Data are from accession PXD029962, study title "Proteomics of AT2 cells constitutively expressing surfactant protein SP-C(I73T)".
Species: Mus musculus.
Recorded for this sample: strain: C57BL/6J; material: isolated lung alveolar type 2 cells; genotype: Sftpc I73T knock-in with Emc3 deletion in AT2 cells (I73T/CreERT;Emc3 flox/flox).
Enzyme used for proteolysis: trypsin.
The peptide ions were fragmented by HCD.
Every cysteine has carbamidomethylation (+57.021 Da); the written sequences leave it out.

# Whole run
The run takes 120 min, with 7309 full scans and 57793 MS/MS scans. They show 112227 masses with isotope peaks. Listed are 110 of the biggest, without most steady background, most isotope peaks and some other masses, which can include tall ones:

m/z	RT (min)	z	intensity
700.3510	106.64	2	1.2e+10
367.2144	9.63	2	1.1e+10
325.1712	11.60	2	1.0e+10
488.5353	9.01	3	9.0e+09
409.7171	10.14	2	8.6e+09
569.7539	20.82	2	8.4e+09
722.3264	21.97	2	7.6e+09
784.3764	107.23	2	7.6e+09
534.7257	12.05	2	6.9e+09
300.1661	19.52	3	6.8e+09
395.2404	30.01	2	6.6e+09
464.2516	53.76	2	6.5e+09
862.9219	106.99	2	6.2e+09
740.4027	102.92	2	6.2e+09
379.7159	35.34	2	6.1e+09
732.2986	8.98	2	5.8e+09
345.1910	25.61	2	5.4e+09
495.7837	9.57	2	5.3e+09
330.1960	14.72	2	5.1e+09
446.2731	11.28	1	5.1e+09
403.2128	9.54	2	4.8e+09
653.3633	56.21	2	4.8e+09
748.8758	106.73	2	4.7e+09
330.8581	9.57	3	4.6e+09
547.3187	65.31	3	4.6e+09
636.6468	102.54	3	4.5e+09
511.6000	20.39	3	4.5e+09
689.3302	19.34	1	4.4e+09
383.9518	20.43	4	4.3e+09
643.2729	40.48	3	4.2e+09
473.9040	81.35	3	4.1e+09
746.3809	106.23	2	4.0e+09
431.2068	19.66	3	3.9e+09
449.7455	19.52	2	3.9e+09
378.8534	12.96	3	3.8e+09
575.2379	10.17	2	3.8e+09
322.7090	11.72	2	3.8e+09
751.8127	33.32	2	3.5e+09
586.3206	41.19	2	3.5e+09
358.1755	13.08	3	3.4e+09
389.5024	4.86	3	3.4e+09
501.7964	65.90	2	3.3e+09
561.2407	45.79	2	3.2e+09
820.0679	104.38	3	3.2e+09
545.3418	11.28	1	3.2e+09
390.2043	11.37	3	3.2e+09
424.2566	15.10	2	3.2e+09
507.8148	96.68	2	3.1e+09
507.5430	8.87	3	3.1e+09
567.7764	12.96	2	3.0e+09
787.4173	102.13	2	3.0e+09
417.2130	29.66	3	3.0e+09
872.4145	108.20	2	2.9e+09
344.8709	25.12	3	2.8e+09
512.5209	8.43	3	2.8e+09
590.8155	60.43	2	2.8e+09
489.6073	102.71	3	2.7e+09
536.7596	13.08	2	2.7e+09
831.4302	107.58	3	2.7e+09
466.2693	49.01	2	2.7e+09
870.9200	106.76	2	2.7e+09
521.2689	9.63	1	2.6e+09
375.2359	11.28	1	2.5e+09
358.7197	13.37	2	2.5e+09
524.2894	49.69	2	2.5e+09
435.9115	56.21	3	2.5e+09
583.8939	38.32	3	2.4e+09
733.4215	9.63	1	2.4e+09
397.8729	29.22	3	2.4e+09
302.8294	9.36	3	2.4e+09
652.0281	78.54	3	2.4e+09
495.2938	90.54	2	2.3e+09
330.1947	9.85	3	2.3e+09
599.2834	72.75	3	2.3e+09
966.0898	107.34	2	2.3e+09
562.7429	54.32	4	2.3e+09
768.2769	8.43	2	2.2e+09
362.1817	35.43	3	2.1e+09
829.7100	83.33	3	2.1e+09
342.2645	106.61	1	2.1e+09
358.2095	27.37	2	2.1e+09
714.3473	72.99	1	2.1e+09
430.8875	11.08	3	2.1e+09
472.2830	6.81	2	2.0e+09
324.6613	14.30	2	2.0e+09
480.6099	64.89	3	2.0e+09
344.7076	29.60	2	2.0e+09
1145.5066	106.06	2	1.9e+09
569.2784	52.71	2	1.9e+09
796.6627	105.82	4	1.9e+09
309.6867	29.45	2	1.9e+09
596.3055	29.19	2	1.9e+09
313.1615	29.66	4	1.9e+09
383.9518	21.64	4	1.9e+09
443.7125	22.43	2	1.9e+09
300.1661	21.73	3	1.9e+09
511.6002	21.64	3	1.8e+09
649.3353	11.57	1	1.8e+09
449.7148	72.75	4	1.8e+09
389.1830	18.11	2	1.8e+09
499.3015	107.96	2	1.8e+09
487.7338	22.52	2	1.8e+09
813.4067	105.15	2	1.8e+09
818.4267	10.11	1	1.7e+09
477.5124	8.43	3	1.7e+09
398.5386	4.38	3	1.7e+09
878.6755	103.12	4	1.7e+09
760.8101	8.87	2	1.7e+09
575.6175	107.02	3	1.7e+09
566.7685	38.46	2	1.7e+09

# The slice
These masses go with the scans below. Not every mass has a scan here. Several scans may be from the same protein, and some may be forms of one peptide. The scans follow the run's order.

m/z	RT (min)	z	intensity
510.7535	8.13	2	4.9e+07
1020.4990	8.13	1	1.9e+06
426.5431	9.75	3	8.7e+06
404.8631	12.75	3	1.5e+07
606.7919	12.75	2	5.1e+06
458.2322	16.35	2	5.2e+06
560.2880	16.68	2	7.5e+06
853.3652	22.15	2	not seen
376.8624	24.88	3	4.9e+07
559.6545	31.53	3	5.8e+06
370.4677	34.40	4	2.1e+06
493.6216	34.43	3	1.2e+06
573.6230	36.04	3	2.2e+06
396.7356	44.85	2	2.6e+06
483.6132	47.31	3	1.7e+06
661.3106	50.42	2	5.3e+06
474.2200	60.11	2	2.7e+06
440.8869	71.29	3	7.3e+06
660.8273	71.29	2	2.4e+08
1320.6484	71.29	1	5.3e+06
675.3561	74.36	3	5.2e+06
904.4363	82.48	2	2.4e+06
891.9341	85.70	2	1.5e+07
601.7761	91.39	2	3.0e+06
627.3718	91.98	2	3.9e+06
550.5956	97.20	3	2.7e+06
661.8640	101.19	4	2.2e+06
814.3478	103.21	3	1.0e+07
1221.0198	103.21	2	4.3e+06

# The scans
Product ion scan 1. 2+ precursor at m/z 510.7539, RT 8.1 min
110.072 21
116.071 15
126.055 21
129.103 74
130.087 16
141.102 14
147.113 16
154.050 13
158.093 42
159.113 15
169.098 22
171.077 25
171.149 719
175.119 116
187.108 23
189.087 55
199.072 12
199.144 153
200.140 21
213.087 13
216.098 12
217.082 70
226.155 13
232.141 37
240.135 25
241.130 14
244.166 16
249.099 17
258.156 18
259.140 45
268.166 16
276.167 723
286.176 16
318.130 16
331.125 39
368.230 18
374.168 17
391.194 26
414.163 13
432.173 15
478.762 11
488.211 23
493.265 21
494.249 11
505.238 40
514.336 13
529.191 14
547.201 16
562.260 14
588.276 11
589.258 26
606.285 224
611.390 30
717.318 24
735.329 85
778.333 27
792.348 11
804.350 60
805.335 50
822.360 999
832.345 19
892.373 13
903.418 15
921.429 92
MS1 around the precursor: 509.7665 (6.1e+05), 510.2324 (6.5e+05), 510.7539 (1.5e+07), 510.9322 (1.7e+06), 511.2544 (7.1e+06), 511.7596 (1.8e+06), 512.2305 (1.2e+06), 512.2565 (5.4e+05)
Candidate: VVSETNDTR, 99%
Peak identities: 158.09: y1-NH3, 159.11: int VS-CO, 169.10: int VS-H2O, 171.15: a2, 175.12: y1, 187.11: int VS, 189.09: int SE-CO, 199.07: int SE-H2O, 199.14: b2, 216.10: int TN, 217.08: int SE, 258.16: y2-H2O, 259.14: y2-NH3, 268.17: b3-H2O, 276.17: y2, 286.18: b3, 318.13: int SET, 331.13: int TND, 374.17: y3-NH3, 391.19: y3, 432.17: int SETN, 488.21: y4-NH3, 505.24: y4, 588.28: y5-H2O, 589.26: y5-NH3, 606.29: y5, 717.32: y6-H2O, 735.33: y6, 804.35: y7-H2O, 805.34: y7-NH3, 822.36: y7, 903.42: y8-H2O, 921.43: y8

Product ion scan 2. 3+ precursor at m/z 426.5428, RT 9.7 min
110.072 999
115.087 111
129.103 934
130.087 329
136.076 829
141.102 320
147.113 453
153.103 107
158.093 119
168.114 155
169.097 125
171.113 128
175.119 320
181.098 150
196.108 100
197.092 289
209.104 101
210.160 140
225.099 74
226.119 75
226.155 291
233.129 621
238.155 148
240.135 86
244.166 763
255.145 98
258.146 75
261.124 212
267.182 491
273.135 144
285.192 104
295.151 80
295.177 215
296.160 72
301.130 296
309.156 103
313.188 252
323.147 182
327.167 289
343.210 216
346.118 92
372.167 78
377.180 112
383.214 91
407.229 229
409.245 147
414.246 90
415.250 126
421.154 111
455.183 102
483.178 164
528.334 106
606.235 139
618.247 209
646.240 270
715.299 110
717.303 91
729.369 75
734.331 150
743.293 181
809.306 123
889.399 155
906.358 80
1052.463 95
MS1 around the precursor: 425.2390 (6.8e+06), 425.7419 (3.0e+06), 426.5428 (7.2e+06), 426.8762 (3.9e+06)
Candidate: KPYCNAHYPK, 99%
Peak identities: 110.07: imm. H, 129.10: y1-H2O, 130.09: y1-NH3, 136.08: imm. Y, 147.11: y1, 226.16: b2, 244.17: y2, 323.15: b5-H2O^2, 346.12: int CNA, 372.17: int AHY, 407.23: y3, 421.15: int PYC, 483.18: int CNAH, 606.24: int PYCNA, 717.30: b6-NH3, 729.37: y6, 734.33: b6, 743.29: int PYCNAH, 889.40: y7, 1052.46: y8

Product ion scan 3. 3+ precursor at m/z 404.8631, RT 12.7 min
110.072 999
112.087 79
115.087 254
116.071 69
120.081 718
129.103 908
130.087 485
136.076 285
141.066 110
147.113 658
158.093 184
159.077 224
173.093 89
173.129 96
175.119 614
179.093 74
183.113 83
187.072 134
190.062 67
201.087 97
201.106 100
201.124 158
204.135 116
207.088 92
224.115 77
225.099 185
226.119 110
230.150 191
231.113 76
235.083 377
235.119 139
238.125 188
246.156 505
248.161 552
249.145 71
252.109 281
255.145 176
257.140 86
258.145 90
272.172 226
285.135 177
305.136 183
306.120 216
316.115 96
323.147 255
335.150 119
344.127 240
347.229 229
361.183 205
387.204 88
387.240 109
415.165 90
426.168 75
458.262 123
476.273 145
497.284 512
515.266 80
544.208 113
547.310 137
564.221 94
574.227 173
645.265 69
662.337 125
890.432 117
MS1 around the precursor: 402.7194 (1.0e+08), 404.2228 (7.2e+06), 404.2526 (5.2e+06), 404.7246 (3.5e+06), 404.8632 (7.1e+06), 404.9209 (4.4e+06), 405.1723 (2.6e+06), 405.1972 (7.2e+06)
Candidate: ANHPMDAEVTK, 99%
Peak identities: 110.07: imm. H, 116.07: y2-NH3^2, 129.10: y1-H2O, 130.09: y1-NH3, 147.11: y1, 158.09: a2, 230.15: y2-H2O, 248.16: y2, 305.14: b3-H2O, 306.12: b3-NH3, 316.12: int DAE, 323.15: b3, 344.13: int PMD, 347.23: y3, 415.17: int PMDA, 458.26: y4-H2O, 476.27: y4, 544.21: int PMDAE, 547.31: y5, 662.34: y6, 890.43: y8

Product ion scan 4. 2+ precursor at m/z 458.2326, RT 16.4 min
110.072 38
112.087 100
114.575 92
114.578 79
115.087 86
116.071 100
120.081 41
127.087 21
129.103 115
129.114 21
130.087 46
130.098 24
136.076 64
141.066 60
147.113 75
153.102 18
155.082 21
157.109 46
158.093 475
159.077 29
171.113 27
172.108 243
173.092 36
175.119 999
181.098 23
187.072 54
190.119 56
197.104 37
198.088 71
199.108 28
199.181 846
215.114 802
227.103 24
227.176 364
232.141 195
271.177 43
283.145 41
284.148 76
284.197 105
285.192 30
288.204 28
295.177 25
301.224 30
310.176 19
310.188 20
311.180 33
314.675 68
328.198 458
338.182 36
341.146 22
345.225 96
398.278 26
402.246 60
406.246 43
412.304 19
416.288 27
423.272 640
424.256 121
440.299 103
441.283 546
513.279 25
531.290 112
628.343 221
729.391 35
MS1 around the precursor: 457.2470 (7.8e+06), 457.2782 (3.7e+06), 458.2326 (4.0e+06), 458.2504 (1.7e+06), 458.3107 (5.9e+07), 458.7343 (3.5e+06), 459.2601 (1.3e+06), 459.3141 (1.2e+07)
Candidate: ADTPENLR, 99%
Peak identities: 112.09: imm. R-NH3, 129.11: imm. R, 157.11: y1-H2O, 158.09: y1-NH3, 159.08: a2, 175.12: y1, 187.07: b2, 271.18: y2-NH3, 288.20: y2, 314.68: y5^2, 341.15: int PEN, 402.25: y3, 513.28: y4-H2O, 531.29: y4, 628.34: y5, 729.39: y6

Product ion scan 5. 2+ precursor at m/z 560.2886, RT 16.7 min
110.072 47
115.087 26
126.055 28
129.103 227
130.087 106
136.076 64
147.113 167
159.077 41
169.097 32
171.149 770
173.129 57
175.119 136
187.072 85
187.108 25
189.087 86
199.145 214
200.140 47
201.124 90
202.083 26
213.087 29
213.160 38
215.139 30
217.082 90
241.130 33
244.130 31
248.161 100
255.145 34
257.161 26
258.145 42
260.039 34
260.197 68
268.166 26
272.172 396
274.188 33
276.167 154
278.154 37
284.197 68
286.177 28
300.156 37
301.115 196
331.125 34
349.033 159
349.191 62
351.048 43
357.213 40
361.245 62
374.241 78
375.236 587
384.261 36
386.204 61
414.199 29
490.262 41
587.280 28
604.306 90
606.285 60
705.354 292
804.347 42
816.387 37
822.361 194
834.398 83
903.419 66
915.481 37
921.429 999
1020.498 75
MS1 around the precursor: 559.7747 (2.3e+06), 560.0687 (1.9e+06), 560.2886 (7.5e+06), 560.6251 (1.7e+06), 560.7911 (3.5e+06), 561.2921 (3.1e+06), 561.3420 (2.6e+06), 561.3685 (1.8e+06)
Relative to scan 1, this peptide measures about 99.07 Da heavier. Recurring here: scan 1's b2 and b3. Moved by the same mass: that scan's y1 to 274.19 (y2 here), y2 to 375.24 (y3 here), y3 to 490.26 (y4 here), y4 to 604.31 (y5 here), y5 to 705.35 (y6 here).
Candidate: VVSETNDTRV, 99%
Peak identities: 169.10: int VS-H2O, 171.15: a2, 187.11: int VS, 189.09: int SE-CO, 199.15: b2, 217.08: int SE, 257.16: y2-NH3, 268.17: b3-H2O, 274.19: y2, 286.18: b3, 331.13: int TND, 375.24: y3, 490.26: y4, 587.28: y5-NH3, 604.31: y5, 705.35: y6, 816.39: y7-H2O, 834.40: y7, 903.42: y8-H2O, 921.43: y8, 1020.50: y9

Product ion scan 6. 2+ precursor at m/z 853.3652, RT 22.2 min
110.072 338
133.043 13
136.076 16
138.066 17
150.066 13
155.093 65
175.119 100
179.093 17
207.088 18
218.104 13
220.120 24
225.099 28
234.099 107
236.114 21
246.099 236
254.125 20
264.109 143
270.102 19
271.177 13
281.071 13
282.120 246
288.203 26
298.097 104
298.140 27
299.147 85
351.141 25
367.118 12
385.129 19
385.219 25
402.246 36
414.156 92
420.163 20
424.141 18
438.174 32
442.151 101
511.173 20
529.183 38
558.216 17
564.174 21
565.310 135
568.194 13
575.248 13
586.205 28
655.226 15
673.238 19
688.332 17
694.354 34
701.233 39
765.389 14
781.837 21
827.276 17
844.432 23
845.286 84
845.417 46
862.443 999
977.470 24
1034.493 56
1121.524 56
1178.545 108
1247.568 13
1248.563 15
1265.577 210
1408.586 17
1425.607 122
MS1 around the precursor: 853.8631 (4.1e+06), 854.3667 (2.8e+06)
Candidate: unassigned

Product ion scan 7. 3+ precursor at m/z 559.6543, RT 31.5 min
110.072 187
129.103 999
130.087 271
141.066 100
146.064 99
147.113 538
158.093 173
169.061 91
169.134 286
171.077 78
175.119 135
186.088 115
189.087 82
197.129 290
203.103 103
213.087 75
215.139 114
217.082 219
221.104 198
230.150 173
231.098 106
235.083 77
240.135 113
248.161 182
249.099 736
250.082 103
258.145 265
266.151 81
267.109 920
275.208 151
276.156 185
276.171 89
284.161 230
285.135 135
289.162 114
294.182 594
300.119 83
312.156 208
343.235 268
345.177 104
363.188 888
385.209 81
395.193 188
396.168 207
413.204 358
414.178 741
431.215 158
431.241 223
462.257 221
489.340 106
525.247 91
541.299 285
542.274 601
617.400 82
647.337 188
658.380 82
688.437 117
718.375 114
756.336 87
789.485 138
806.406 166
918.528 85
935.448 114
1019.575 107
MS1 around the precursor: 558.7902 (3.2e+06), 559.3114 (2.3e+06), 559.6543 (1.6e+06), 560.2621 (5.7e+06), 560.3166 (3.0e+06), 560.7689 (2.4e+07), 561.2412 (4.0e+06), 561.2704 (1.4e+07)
Candidate: KITESVTETAQTIKK, 99%
Peak identities: 129.10: y1-H2O, 130.09: y1-NH3, 147.11: y1, 275.21: y2, 343.24: b3, 431.22: int ITES, 489.34: y4, 541.30: b5-H2O, 617.40: y5, 658.38: b6, 688.44: y6, 789.49: y7, 918.53: y8, 1019.58: y9

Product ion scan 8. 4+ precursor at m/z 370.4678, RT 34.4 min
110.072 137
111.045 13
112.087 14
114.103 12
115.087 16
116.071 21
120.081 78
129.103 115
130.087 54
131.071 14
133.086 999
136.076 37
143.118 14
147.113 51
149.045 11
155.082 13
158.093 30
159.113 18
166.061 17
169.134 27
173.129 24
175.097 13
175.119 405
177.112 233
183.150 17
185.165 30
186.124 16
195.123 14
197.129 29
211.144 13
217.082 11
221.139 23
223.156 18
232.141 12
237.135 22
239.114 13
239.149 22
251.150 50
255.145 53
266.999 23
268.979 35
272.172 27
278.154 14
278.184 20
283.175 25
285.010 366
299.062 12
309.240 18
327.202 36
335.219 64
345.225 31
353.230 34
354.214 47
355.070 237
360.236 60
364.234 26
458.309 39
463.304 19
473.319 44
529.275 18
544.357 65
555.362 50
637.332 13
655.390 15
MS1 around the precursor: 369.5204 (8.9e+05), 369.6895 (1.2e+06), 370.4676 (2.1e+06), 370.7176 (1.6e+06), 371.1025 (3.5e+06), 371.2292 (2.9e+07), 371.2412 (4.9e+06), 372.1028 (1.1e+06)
Candidate: VLVHTDAAQALGKR, 90%
Peak identities: 110.07: imm. H, 112.09: imm. R-NH3, 158.09: y1-NH3, 175.12: y1, 185.17: a2, 272.17: y8^3, 360.24: y3, 473.32: y4, 544.36: y5, 655.39: y6-NH3

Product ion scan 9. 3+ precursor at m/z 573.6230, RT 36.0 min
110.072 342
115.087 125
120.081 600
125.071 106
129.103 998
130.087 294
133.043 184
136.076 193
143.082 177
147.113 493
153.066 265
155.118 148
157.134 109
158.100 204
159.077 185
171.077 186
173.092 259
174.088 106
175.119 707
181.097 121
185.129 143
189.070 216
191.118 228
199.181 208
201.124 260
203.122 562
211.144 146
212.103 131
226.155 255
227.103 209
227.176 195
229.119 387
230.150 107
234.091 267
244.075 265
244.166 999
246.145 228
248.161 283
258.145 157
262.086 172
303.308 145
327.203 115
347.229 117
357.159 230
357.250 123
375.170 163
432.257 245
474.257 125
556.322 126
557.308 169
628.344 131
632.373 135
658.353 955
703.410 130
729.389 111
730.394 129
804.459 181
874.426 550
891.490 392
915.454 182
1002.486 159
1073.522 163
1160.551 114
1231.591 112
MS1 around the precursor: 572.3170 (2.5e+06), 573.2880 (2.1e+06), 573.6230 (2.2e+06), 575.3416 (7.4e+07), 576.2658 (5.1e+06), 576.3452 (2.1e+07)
Candidate: CTLLASAQSEPEKER, 90%
Peak identities: 133.04: a1, 175.12: y1, 234.09: a2, 244.08: b2-H2O, 262.09: b2, 357.16: b3-H2O, 375.17: b3, 432.26: y3, 658.35: y5, 729.39: y13^2, 874.43: y7, 1002.49: y8, 1073.52: y9, 1160.55: y10, 1231.59: y11

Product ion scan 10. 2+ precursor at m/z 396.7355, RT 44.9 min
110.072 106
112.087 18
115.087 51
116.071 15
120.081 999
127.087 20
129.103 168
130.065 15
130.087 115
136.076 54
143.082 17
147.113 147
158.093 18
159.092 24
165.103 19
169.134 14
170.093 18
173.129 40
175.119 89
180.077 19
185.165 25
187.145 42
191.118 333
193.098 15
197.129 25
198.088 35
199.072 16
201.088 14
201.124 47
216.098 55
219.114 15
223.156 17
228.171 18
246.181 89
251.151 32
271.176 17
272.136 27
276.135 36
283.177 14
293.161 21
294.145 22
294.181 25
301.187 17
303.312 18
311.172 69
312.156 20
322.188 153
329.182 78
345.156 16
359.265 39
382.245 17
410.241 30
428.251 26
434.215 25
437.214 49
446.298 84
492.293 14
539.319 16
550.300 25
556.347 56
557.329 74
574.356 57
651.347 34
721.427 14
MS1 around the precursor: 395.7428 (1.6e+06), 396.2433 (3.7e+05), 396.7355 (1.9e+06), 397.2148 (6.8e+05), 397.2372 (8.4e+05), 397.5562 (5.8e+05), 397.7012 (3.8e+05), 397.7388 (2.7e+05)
Candidate: AFQSLVK, 99%
Peak identities: 120.08: imm. F, 129.10: y1-H2O, 130.09: y1-NH3, 147.11: y1, 173.13: int SL-CO, 191.12: a2, 198.09: int QS-H2O, 201.12: int SL, 216.10: int QS, 219.11: b2, 228.17: y2-H2O, 246.18: y2, 276.14: int FQ, 311.17: int QSL-H2O, 329.18: int QSL, 359.27: y3, 428.25: int QSLV, 446.30: y4, 556.35: y5-H2O, 557.33: y5-NH3, 574.36: y5, 721.43: y6

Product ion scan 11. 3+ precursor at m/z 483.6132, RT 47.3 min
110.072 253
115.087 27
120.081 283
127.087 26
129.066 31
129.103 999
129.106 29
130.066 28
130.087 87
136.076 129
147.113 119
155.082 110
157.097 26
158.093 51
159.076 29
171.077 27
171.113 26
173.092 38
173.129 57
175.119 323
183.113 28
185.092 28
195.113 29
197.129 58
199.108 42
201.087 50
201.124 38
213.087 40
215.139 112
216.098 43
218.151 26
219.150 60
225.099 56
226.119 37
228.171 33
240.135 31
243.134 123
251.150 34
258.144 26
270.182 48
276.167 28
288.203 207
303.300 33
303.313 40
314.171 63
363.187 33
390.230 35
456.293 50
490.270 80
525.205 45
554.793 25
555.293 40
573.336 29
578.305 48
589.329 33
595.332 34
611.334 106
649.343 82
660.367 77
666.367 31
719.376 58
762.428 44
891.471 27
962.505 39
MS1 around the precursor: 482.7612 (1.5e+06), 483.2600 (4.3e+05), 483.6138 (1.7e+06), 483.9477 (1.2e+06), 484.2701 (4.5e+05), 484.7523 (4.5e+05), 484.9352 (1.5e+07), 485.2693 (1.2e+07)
Candidate: VKLEAEIATYRR, 99%
Peak identities: 136.08: imm. Y, 158.09: y1-NH3, 175.12: y1, 228.17: b2, 314.17: int LEA, 390.23: y6^2, 490.27: y8^2, 554.79: y9^2, 578.31: y4-NH3, 595.33: y4, 611.33: y10^2, 649.34: y5-NH3, 666.37: y5, 762.43: y6-NH3, 891.47: y7-NH3, 962.51: y8-NH3

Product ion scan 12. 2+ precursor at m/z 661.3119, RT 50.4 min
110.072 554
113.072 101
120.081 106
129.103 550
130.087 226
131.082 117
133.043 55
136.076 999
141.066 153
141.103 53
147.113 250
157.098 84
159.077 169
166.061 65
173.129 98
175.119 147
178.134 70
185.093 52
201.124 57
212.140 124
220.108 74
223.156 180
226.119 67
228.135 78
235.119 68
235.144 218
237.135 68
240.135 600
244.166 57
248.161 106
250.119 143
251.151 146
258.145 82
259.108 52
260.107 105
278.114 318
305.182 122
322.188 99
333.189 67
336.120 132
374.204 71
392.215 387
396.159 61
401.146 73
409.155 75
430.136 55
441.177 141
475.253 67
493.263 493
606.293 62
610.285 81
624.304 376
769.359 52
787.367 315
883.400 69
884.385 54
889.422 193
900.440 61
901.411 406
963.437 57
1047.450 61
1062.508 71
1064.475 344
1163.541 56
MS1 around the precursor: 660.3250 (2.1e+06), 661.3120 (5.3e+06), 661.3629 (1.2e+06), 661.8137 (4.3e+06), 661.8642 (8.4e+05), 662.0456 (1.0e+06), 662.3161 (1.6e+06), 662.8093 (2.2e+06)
Candidate: GTVYNYMTSGTK, 99%
Peak identities: 129.10: y1-H2O, 130.09: y1-NH3, 131.08: a2, 136.08: imm. Y, 141.07: b2-H2O, 147.11: y1, 159.08: b2, 173.13: int TV-CO, 201.12: int TV, 240.14: b3-H2O, 248.16: y2, 250.12: int YN-CO, 258.15: b3, 278.11: int YN, 305.18: y3, 374.20: y4-H2O, 392.22: y4, 396.16: int YMT, 409.16: int NYM, 441.18: int YNY, 475.25: y5-H2O, 493.26: y5, 606.29: y6-H2O, 624.30: y6, 769.36: y7-H2O, 787.37: y7, 883.40: y8-H2O, 884.39: y8-NH3, 901.41: y8, 1047.45: y9-NH3, 1064.48: y9, 1163.54: y10

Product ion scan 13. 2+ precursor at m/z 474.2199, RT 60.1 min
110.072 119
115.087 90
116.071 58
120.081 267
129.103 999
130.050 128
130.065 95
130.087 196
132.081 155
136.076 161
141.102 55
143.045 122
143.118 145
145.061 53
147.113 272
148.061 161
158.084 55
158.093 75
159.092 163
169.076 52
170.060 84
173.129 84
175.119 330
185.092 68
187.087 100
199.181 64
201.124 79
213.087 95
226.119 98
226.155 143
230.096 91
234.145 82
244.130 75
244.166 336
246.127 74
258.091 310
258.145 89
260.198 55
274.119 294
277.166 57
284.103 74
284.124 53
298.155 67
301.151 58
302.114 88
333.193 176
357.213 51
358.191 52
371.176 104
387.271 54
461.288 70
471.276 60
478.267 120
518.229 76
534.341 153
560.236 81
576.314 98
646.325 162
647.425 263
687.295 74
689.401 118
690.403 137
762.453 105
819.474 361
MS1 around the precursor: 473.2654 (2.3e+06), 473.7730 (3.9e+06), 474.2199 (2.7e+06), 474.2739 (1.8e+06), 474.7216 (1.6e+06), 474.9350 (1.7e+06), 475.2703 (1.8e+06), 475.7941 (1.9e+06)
Candidate: DWKPCIE, 55%
Peak identities: 130.05: y1-H2O, 148.06: y1, 159.09: imm. W, 274.12: a2, 284.10: b2-H2O, 302.11: b2, 518.23: y4, 646.33: y5, 687.30: b5

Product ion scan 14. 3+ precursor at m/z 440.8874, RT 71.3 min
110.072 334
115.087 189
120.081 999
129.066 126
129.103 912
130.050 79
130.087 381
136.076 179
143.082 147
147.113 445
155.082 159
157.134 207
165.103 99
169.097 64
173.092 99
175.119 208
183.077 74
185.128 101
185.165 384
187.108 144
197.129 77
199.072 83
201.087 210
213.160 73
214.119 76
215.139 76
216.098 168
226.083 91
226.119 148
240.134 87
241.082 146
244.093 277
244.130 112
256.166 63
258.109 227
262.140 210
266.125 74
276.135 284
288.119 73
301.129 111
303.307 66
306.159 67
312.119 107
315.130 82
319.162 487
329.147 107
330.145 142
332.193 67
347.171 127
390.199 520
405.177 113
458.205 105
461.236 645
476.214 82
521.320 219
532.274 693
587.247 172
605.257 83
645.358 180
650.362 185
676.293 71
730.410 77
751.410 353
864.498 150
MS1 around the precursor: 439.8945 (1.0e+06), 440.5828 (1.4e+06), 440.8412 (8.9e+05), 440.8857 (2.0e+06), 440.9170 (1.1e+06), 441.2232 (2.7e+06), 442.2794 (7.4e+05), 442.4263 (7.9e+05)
Candidate: EAFQEALAAAGDK, 99%
Peak identities: 115.09: int AA-CO, 120.08: imm. F, 129.07: int AG, 129.10: y1-H2O, 130.09: y1-NH3, 143.08: int AA, 147.11: y1, 157.13: int AL-CO, 173.09: a2, 183.08: b2-H2O, 185.13: int AL, 201.09: b2, 214.12: int AAA, 244.09: int AGD, 244.13: y2-H2O, 256.17: int ALA, 258.11: int QE, 262.14: y2, 276.14: int FQ, 315.13: int AAGD, 319.16: y3, 329.15: int QEA, 330.15: b3-H2O, 347.17: int AFQ, 390.20: y4, 405.18: int FQE, 458.21: b4-H2O, 461.24: y5, 476.21: b4, 532.27: y6, 587.25: b5-H2O, 605.26: b5, 645.36: y7, 676.29: b6

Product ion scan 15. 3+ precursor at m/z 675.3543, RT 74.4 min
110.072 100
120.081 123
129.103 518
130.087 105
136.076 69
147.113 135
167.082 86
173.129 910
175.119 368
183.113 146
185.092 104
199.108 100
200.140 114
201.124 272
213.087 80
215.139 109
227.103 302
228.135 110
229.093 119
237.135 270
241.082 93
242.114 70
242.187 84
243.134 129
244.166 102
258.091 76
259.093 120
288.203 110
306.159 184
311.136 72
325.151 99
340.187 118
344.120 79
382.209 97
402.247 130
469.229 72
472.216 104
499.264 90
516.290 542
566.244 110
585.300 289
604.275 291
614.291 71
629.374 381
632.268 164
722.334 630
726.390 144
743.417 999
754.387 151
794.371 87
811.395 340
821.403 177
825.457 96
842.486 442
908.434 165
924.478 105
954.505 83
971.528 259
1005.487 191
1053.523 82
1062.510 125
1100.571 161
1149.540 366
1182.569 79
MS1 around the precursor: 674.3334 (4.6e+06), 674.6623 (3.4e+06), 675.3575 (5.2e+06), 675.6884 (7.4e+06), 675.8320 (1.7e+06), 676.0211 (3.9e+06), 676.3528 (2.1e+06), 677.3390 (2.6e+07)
Candidate: IKNNDPELEEVNLNNIR, 98%
Peak identities: 175.12: y1, 242.19: b2, 288.20: y2, 340.19: int PEL, 344.12: int NND, 402.25: y3, 469.23: int PELE, 472.22: int KNND, 499.26: y4-NH3, 516.29: y4, 585.30: b5, 629.37: y5, 726.39: y6-NH3, 743.42: y6, 794.37: b7-NH3, 811.40: b7, 825.46: y7-NH3, 842.49: y7, 924.48: b8, 954.51: y8-NH3, 971.53: y8, 1053.52: b9, 1100.57: y9, 1182.57: b10

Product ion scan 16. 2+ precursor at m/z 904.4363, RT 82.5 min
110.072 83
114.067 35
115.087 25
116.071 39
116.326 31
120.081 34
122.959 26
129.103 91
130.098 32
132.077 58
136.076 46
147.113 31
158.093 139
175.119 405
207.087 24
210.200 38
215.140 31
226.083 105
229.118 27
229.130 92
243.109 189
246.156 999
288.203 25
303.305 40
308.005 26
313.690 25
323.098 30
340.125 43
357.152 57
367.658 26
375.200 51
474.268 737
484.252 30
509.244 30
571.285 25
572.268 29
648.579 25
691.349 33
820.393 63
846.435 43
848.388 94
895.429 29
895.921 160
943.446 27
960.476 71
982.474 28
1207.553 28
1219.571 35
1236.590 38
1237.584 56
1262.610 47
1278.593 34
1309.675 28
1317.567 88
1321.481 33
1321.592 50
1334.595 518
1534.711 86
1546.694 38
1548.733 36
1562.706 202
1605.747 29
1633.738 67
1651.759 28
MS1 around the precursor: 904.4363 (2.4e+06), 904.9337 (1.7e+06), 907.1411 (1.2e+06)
Candidate: NQNINLENSLGDVEAR, carrying a sodium ion in place of a proton (+21.982 Da) at an undetermined site, 90%
Peak identities: 158.09: y1-NH3, 175.12: y1, 226.08: b2-NH3, 229.12: int VE, 229.13: y2-NH3, 243.11: b2, 246.16: y2, 340.13: b3-NH3, 357.15: b3, 375.20: y3, 474.27: y4, 571.29: y5-H2O, 572.27: y5-NH3, 820.39: a7, 846.44: y8, 848.39: b7, 895.43: precursor-H2O^2, 895.92: precursor-NH3^2, 943.45: y9-NH3, 960.48: y9, 1207.55: y11-NH3, 1219.57: b11, 1317.57: b12-NH3, 1321.59: y12-NH3, 1334.60: b12, 1534.71: a14, 1548.73: y14-NH3, 1562.71: b14, 1605.75: a15, 1633.74: b15

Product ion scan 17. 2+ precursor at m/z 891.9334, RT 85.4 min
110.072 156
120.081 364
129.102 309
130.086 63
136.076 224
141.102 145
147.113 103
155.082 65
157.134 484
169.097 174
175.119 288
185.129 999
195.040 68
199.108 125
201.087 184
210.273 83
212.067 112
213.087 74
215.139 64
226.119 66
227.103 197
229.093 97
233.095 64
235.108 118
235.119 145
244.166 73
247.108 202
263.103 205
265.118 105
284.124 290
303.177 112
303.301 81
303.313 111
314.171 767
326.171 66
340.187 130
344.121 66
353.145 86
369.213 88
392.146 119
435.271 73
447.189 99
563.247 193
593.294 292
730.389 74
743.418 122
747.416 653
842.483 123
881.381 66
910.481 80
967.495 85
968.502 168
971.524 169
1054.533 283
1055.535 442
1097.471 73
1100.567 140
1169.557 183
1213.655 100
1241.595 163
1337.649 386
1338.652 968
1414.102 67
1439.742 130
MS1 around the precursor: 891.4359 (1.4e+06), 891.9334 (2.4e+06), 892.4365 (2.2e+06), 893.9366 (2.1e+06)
Compared with scan 15, this peptide measures about 241.19 Da lighter. Shared peaks include scan 15's y1, y6, y7, y8 and y9. Shifted by that mass: that scan's b5 to 344.12 (b3 here).
Candidate: NNDPELEEVNLNNIR, 90%
Peak identities: 175.12: y1, 212.07: b2-NH3, 229.09: b2, 344.12: b3, 743.42: y6, 842.48: y7, 971.52: y8, 1100.57: y9, 1213.66: y10, 1439.74: y12
Probable co-eluting peptide: LAEMPADSGYPAYLGAR (2+, m/z 891.43): 185.13: b2, 303.18: y3, 314.17: b3, 747.42: y7, 910.48: y8, 967.50: y9, 1054.53: y10, 1169.56: y11, 1337.65: y13

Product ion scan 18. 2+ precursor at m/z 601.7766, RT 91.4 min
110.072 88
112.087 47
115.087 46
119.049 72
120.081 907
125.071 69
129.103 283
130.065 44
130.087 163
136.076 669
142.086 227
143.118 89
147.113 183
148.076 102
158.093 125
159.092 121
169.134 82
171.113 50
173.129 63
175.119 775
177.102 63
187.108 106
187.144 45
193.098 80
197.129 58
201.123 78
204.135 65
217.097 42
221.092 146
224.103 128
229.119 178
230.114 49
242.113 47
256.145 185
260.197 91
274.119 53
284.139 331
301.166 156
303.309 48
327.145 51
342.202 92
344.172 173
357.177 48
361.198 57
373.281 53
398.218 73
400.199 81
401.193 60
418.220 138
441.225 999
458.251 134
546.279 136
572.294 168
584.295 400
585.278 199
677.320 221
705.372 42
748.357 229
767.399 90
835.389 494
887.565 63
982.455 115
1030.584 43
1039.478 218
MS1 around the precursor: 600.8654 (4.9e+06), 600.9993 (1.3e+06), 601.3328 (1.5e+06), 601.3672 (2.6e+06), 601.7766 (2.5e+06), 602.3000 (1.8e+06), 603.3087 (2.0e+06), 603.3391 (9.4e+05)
Candidate: YGFSAMQGWR, 99%
Peak identities: 112.09: imm. R-NH3, 120.08: imm. F, 136.08: imm. Y, 158.09: y1-NH3, 159.09: imm. W, 175.12: y1, 193.10: a2, 221.09: b2, 344.17: y2-NH3, 361.20: y2, 401.19: y3-NH3, 418.22: y3, 546.28: y4, 677.32: y5, 748.36: y6, 835.39: y7, 982.46: y8, 1039.48: y9

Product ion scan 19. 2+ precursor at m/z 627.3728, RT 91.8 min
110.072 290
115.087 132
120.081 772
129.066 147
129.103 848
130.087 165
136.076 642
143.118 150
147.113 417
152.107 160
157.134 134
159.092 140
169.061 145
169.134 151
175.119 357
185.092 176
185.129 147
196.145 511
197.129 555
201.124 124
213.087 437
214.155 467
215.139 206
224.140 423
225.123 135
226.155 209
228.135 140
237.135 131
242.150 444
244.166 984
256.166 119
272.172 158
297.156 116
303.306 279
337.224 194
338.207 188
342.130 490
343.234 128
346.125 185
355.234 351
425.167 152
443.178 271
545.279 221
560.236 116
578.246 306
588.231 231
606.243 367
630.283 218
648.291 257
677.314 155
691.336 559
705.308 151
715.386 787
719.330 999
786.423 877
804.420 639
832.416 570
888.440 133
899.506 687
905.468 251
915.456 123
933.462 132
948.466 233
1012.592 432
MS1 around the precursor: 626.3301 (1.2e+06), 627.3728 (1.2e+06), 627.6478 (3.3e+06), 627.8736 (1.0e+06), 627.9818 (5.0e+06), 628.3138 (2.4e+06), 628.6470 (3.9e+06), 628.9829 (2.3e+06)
Candidate: QLLLAGLQNAGR, 95%
Peak identities: 175.12: y1, 214.16: a2, 224.14: b2-H2O, 225.12: b2-NH3, 242.15: b2, 337.22: b3-H2O, 338.21: b3-NH3, 355.23: b3, 545.28: y5, 715.39: y7, 786.42: y8, 899.51: y9, 1012.59: y10

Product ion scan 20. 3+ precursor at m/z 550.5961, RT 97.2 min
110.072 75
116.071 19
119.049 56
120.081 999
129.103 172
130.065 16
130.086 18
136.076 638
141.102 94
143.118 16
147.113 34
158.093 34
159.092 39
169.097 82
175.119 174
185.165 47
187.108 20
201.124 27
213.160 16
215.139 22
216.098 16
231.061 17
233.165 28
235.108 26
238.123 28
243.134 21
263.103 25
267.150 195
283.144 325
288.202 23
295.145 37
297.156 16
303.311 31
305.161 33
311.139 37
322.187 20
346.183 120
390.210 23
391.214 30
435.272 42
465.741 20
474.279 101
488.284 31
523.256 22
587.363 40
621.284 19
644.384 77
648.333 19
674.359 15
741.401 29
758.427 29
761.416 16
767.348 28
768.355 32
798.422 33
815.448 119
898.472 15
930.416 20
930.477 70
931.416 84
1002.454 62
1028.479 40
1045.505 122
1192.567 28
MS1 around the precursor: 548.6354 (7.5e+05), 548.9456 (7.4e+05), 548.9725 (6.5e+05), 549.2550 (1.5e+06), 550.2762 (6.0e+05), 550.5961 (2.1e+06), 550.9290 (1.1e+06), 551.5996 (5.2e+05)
Candidate: YFFFDDGNGLKGNR, 99%
Peak identities: 120.08: imm. F, 136.08: imm. Y, 158.09: y1-NH3, 175.12: y1, 231.06: int DD, 235.11: int FD-CO, 263.10: int FD, 267.15: int FF-CO, 283.14: a2, 295.15: int FF, 311.14: b2, 346.18: y3, 465.74: y9^2, 474.28: y4, 523.26: y10^2, 587.36: y5, 644.38: y6, 741.40: y7-NH3, 758.43: y7, 798.42: y8-NH3, 815.45: y8, 930.48: y9, 1028.48: y10-NH3, 1045.51: y10, 1192.57: y11

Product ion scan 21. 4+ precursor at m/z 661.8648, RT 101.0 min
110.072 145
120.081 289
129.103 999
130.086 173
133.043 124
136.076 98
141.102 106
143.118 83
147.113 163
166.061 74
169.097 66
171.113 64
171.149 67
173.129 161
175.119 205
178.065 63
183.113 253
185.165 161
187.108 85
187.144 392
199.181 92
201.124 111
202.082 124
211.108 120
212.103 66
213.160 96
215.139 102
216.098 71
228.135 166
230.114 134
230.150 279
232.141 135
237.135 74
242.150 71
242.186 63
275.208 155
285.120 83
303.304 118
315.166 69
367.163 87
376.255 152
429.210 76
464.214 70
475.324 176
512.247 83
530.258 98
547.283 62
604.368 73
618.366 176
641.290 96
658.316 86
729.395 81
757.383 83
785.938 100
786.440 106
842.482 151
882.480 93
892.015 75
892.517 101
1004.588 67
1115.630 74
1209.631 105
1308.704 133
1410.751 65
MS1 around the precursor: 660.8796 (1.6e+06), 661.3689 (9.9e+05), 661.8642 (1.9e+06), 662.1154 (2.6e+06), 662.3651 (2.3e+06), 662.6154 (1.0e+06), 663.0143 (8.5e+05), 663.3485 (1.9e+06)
Candidate: no peptide assigned

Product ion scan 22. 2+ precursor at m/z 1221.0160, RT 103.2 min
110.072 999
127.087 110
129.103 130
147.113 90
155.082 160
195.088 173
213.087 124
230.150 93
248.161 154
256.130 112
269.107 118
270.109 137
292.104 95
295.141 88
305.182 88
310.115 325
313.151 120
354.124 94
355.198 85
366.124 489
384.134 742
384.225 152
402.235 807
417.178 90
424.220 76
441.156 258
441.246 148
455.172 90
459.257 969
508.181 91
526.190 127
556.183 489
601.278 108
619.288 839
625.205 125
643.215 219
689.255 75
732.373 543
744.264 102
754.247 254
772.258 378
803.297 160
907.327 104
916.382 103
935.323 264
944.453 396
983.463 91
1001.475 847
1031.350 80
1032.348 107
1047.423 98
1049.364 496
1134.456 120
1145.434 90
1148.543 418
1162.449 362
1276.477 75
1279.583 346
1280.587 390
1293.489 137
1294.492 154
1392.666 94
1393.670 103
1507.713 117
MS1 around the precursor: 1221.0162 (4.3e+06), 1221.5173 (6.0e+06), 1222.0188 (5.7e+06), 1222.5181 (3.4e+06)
Candidate: DMHGDSEYNIMFGPDICGPGTK, 99%
Peak identities: 110.07: imm. H, 127.09: int GP-CO, 129.10: y1-H2O, 147.11: y1, 155.08: int GP, 195.09: int HG, 213.09: int PD, 230.15: y2-H2O, 248.16: y2, 256.13: int PGT, 269.11: int MH, 270.11: int GPD, 305.18: y3, 310.12: int HGD, 313.15: int GPGT, 366.12: b3-H2O, 384.13: b3, 384.23: y4-H2O, 402.24: y4, 417.18: int FGPD, 441.16: b4, 441.25: y5-H2O, 459.26: y5, 556.18: b5, 601.28: y6-H2O, 619.29: y6, 625.21: b6-H2O, 643.22: b6, 732.37: y7, 744.26: a7, 754.25: b7-H2O, 772.26: b7, 907.33: a8, 935.32: b8, 944.45: y9, 983.46: y10-H2O, 1001.48: y10, 1031.35: b9-H2O, 1049.36: b9, 1134.46: a10, 1148.54: y11, 1162.45: b10, 1279.58: y12, 1280.59: y12 isotope, 1293.49: b11, 1294.49: b11 isotope, 1392.67: y13, 1393.67: y13 isotope

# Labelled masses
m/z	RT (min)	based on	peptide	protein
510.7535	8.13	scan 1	VVSETNDTR	Krt18 (or a close relative)
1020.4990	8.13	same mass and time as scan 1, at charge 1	VVSETNDTR	Krt18 (or a close relative)
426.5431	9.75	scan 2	KPYCNAHYPK	Lasp1 (or a close relative)
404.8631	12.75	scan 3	ANHPMDAEVTK	Ap2a1
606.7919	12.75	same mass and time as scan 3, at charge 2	ANHPMDAEVTK	Ap2a1
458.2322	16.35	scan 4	ADTPENLR	Lasp1 (or a close relative)
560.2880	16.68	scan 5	VVSETNDTRV	Krt18 (or a close relative)
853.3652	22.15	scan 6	not assigned	-
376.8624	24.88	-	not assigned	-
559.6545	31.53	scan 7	KITESVTETAQTIKK	Syap1
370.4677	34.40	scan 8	VLVHTDAAQALGKR	Scly
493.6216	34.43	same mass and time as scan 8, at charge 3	VLVHTDAAQALGKR	Scly
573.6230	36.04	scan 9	CTLLASAQSEPEKER	Snrnp200
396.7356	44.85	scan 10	AFQSLVK	Dnase2
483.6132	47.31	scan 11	VKLEAEIATYRR	Krt18 (or a close relative)
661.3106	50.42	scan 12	GTVYNYMTSGTK	C5
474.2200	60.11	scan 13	DWKPCIE (uncertain)	Dnase2, if the peptide is right
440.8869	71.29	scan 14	EAFQEALAAAGDK	Txn
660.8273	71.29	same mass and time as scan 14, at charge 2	EAFQEALAAAGDK	Txn
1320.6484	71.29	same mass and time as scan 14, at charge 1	EAFQEALAAAGDK	Txn
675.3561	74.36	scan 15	IKNNDPELEEVNLNNIR	Tmod1
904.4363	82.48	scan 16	NQNINLENSLGDVEAR, carrying a sodium ion in place of a proton (+21.982 Da) at an undetermined site	Krt18 (or a close relative)
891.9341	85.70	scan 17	NNDPELEEVNLNNIR	Tmod1
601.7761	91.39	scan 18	YGFSAMQGWR	Ppm1g
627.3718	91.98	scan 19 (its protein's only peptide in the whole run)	QLLLAGLQNAGR	gag-pro-pol (rests on one peptide)
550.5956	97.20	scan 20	YFFFDDGNGLKGNR	Spcs3
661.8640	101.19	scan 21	not assigned	-
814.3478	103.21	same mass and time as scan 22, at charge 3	DMHGDSEYNIMFGPDICGPGTK	Calr
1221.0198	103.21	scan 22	DMHGDSEYNIMFGPDICGPGTK	Calr

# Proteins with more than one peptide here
- Scans 1, 5, 11 and 16: 4 peptides of Keratin, type I cytoskeletal 18 (Krt18, P05784). These scans cover residues 308-323, 364-375 and 411-420 of its 423 residues.
- Scans 2 and 4: 2 peptides of LIM and SH3 domain protein 1 (Lasp1, Q61792). These scans cover residues 50-59 and 66-73 of its 263 residues. Each could also come from a close relative.
- Scans 15 and 17: 2 peptides of Tropomodulin-1 (Tmod1, P49813). These scans cover residues 190-206 of its 359 residues.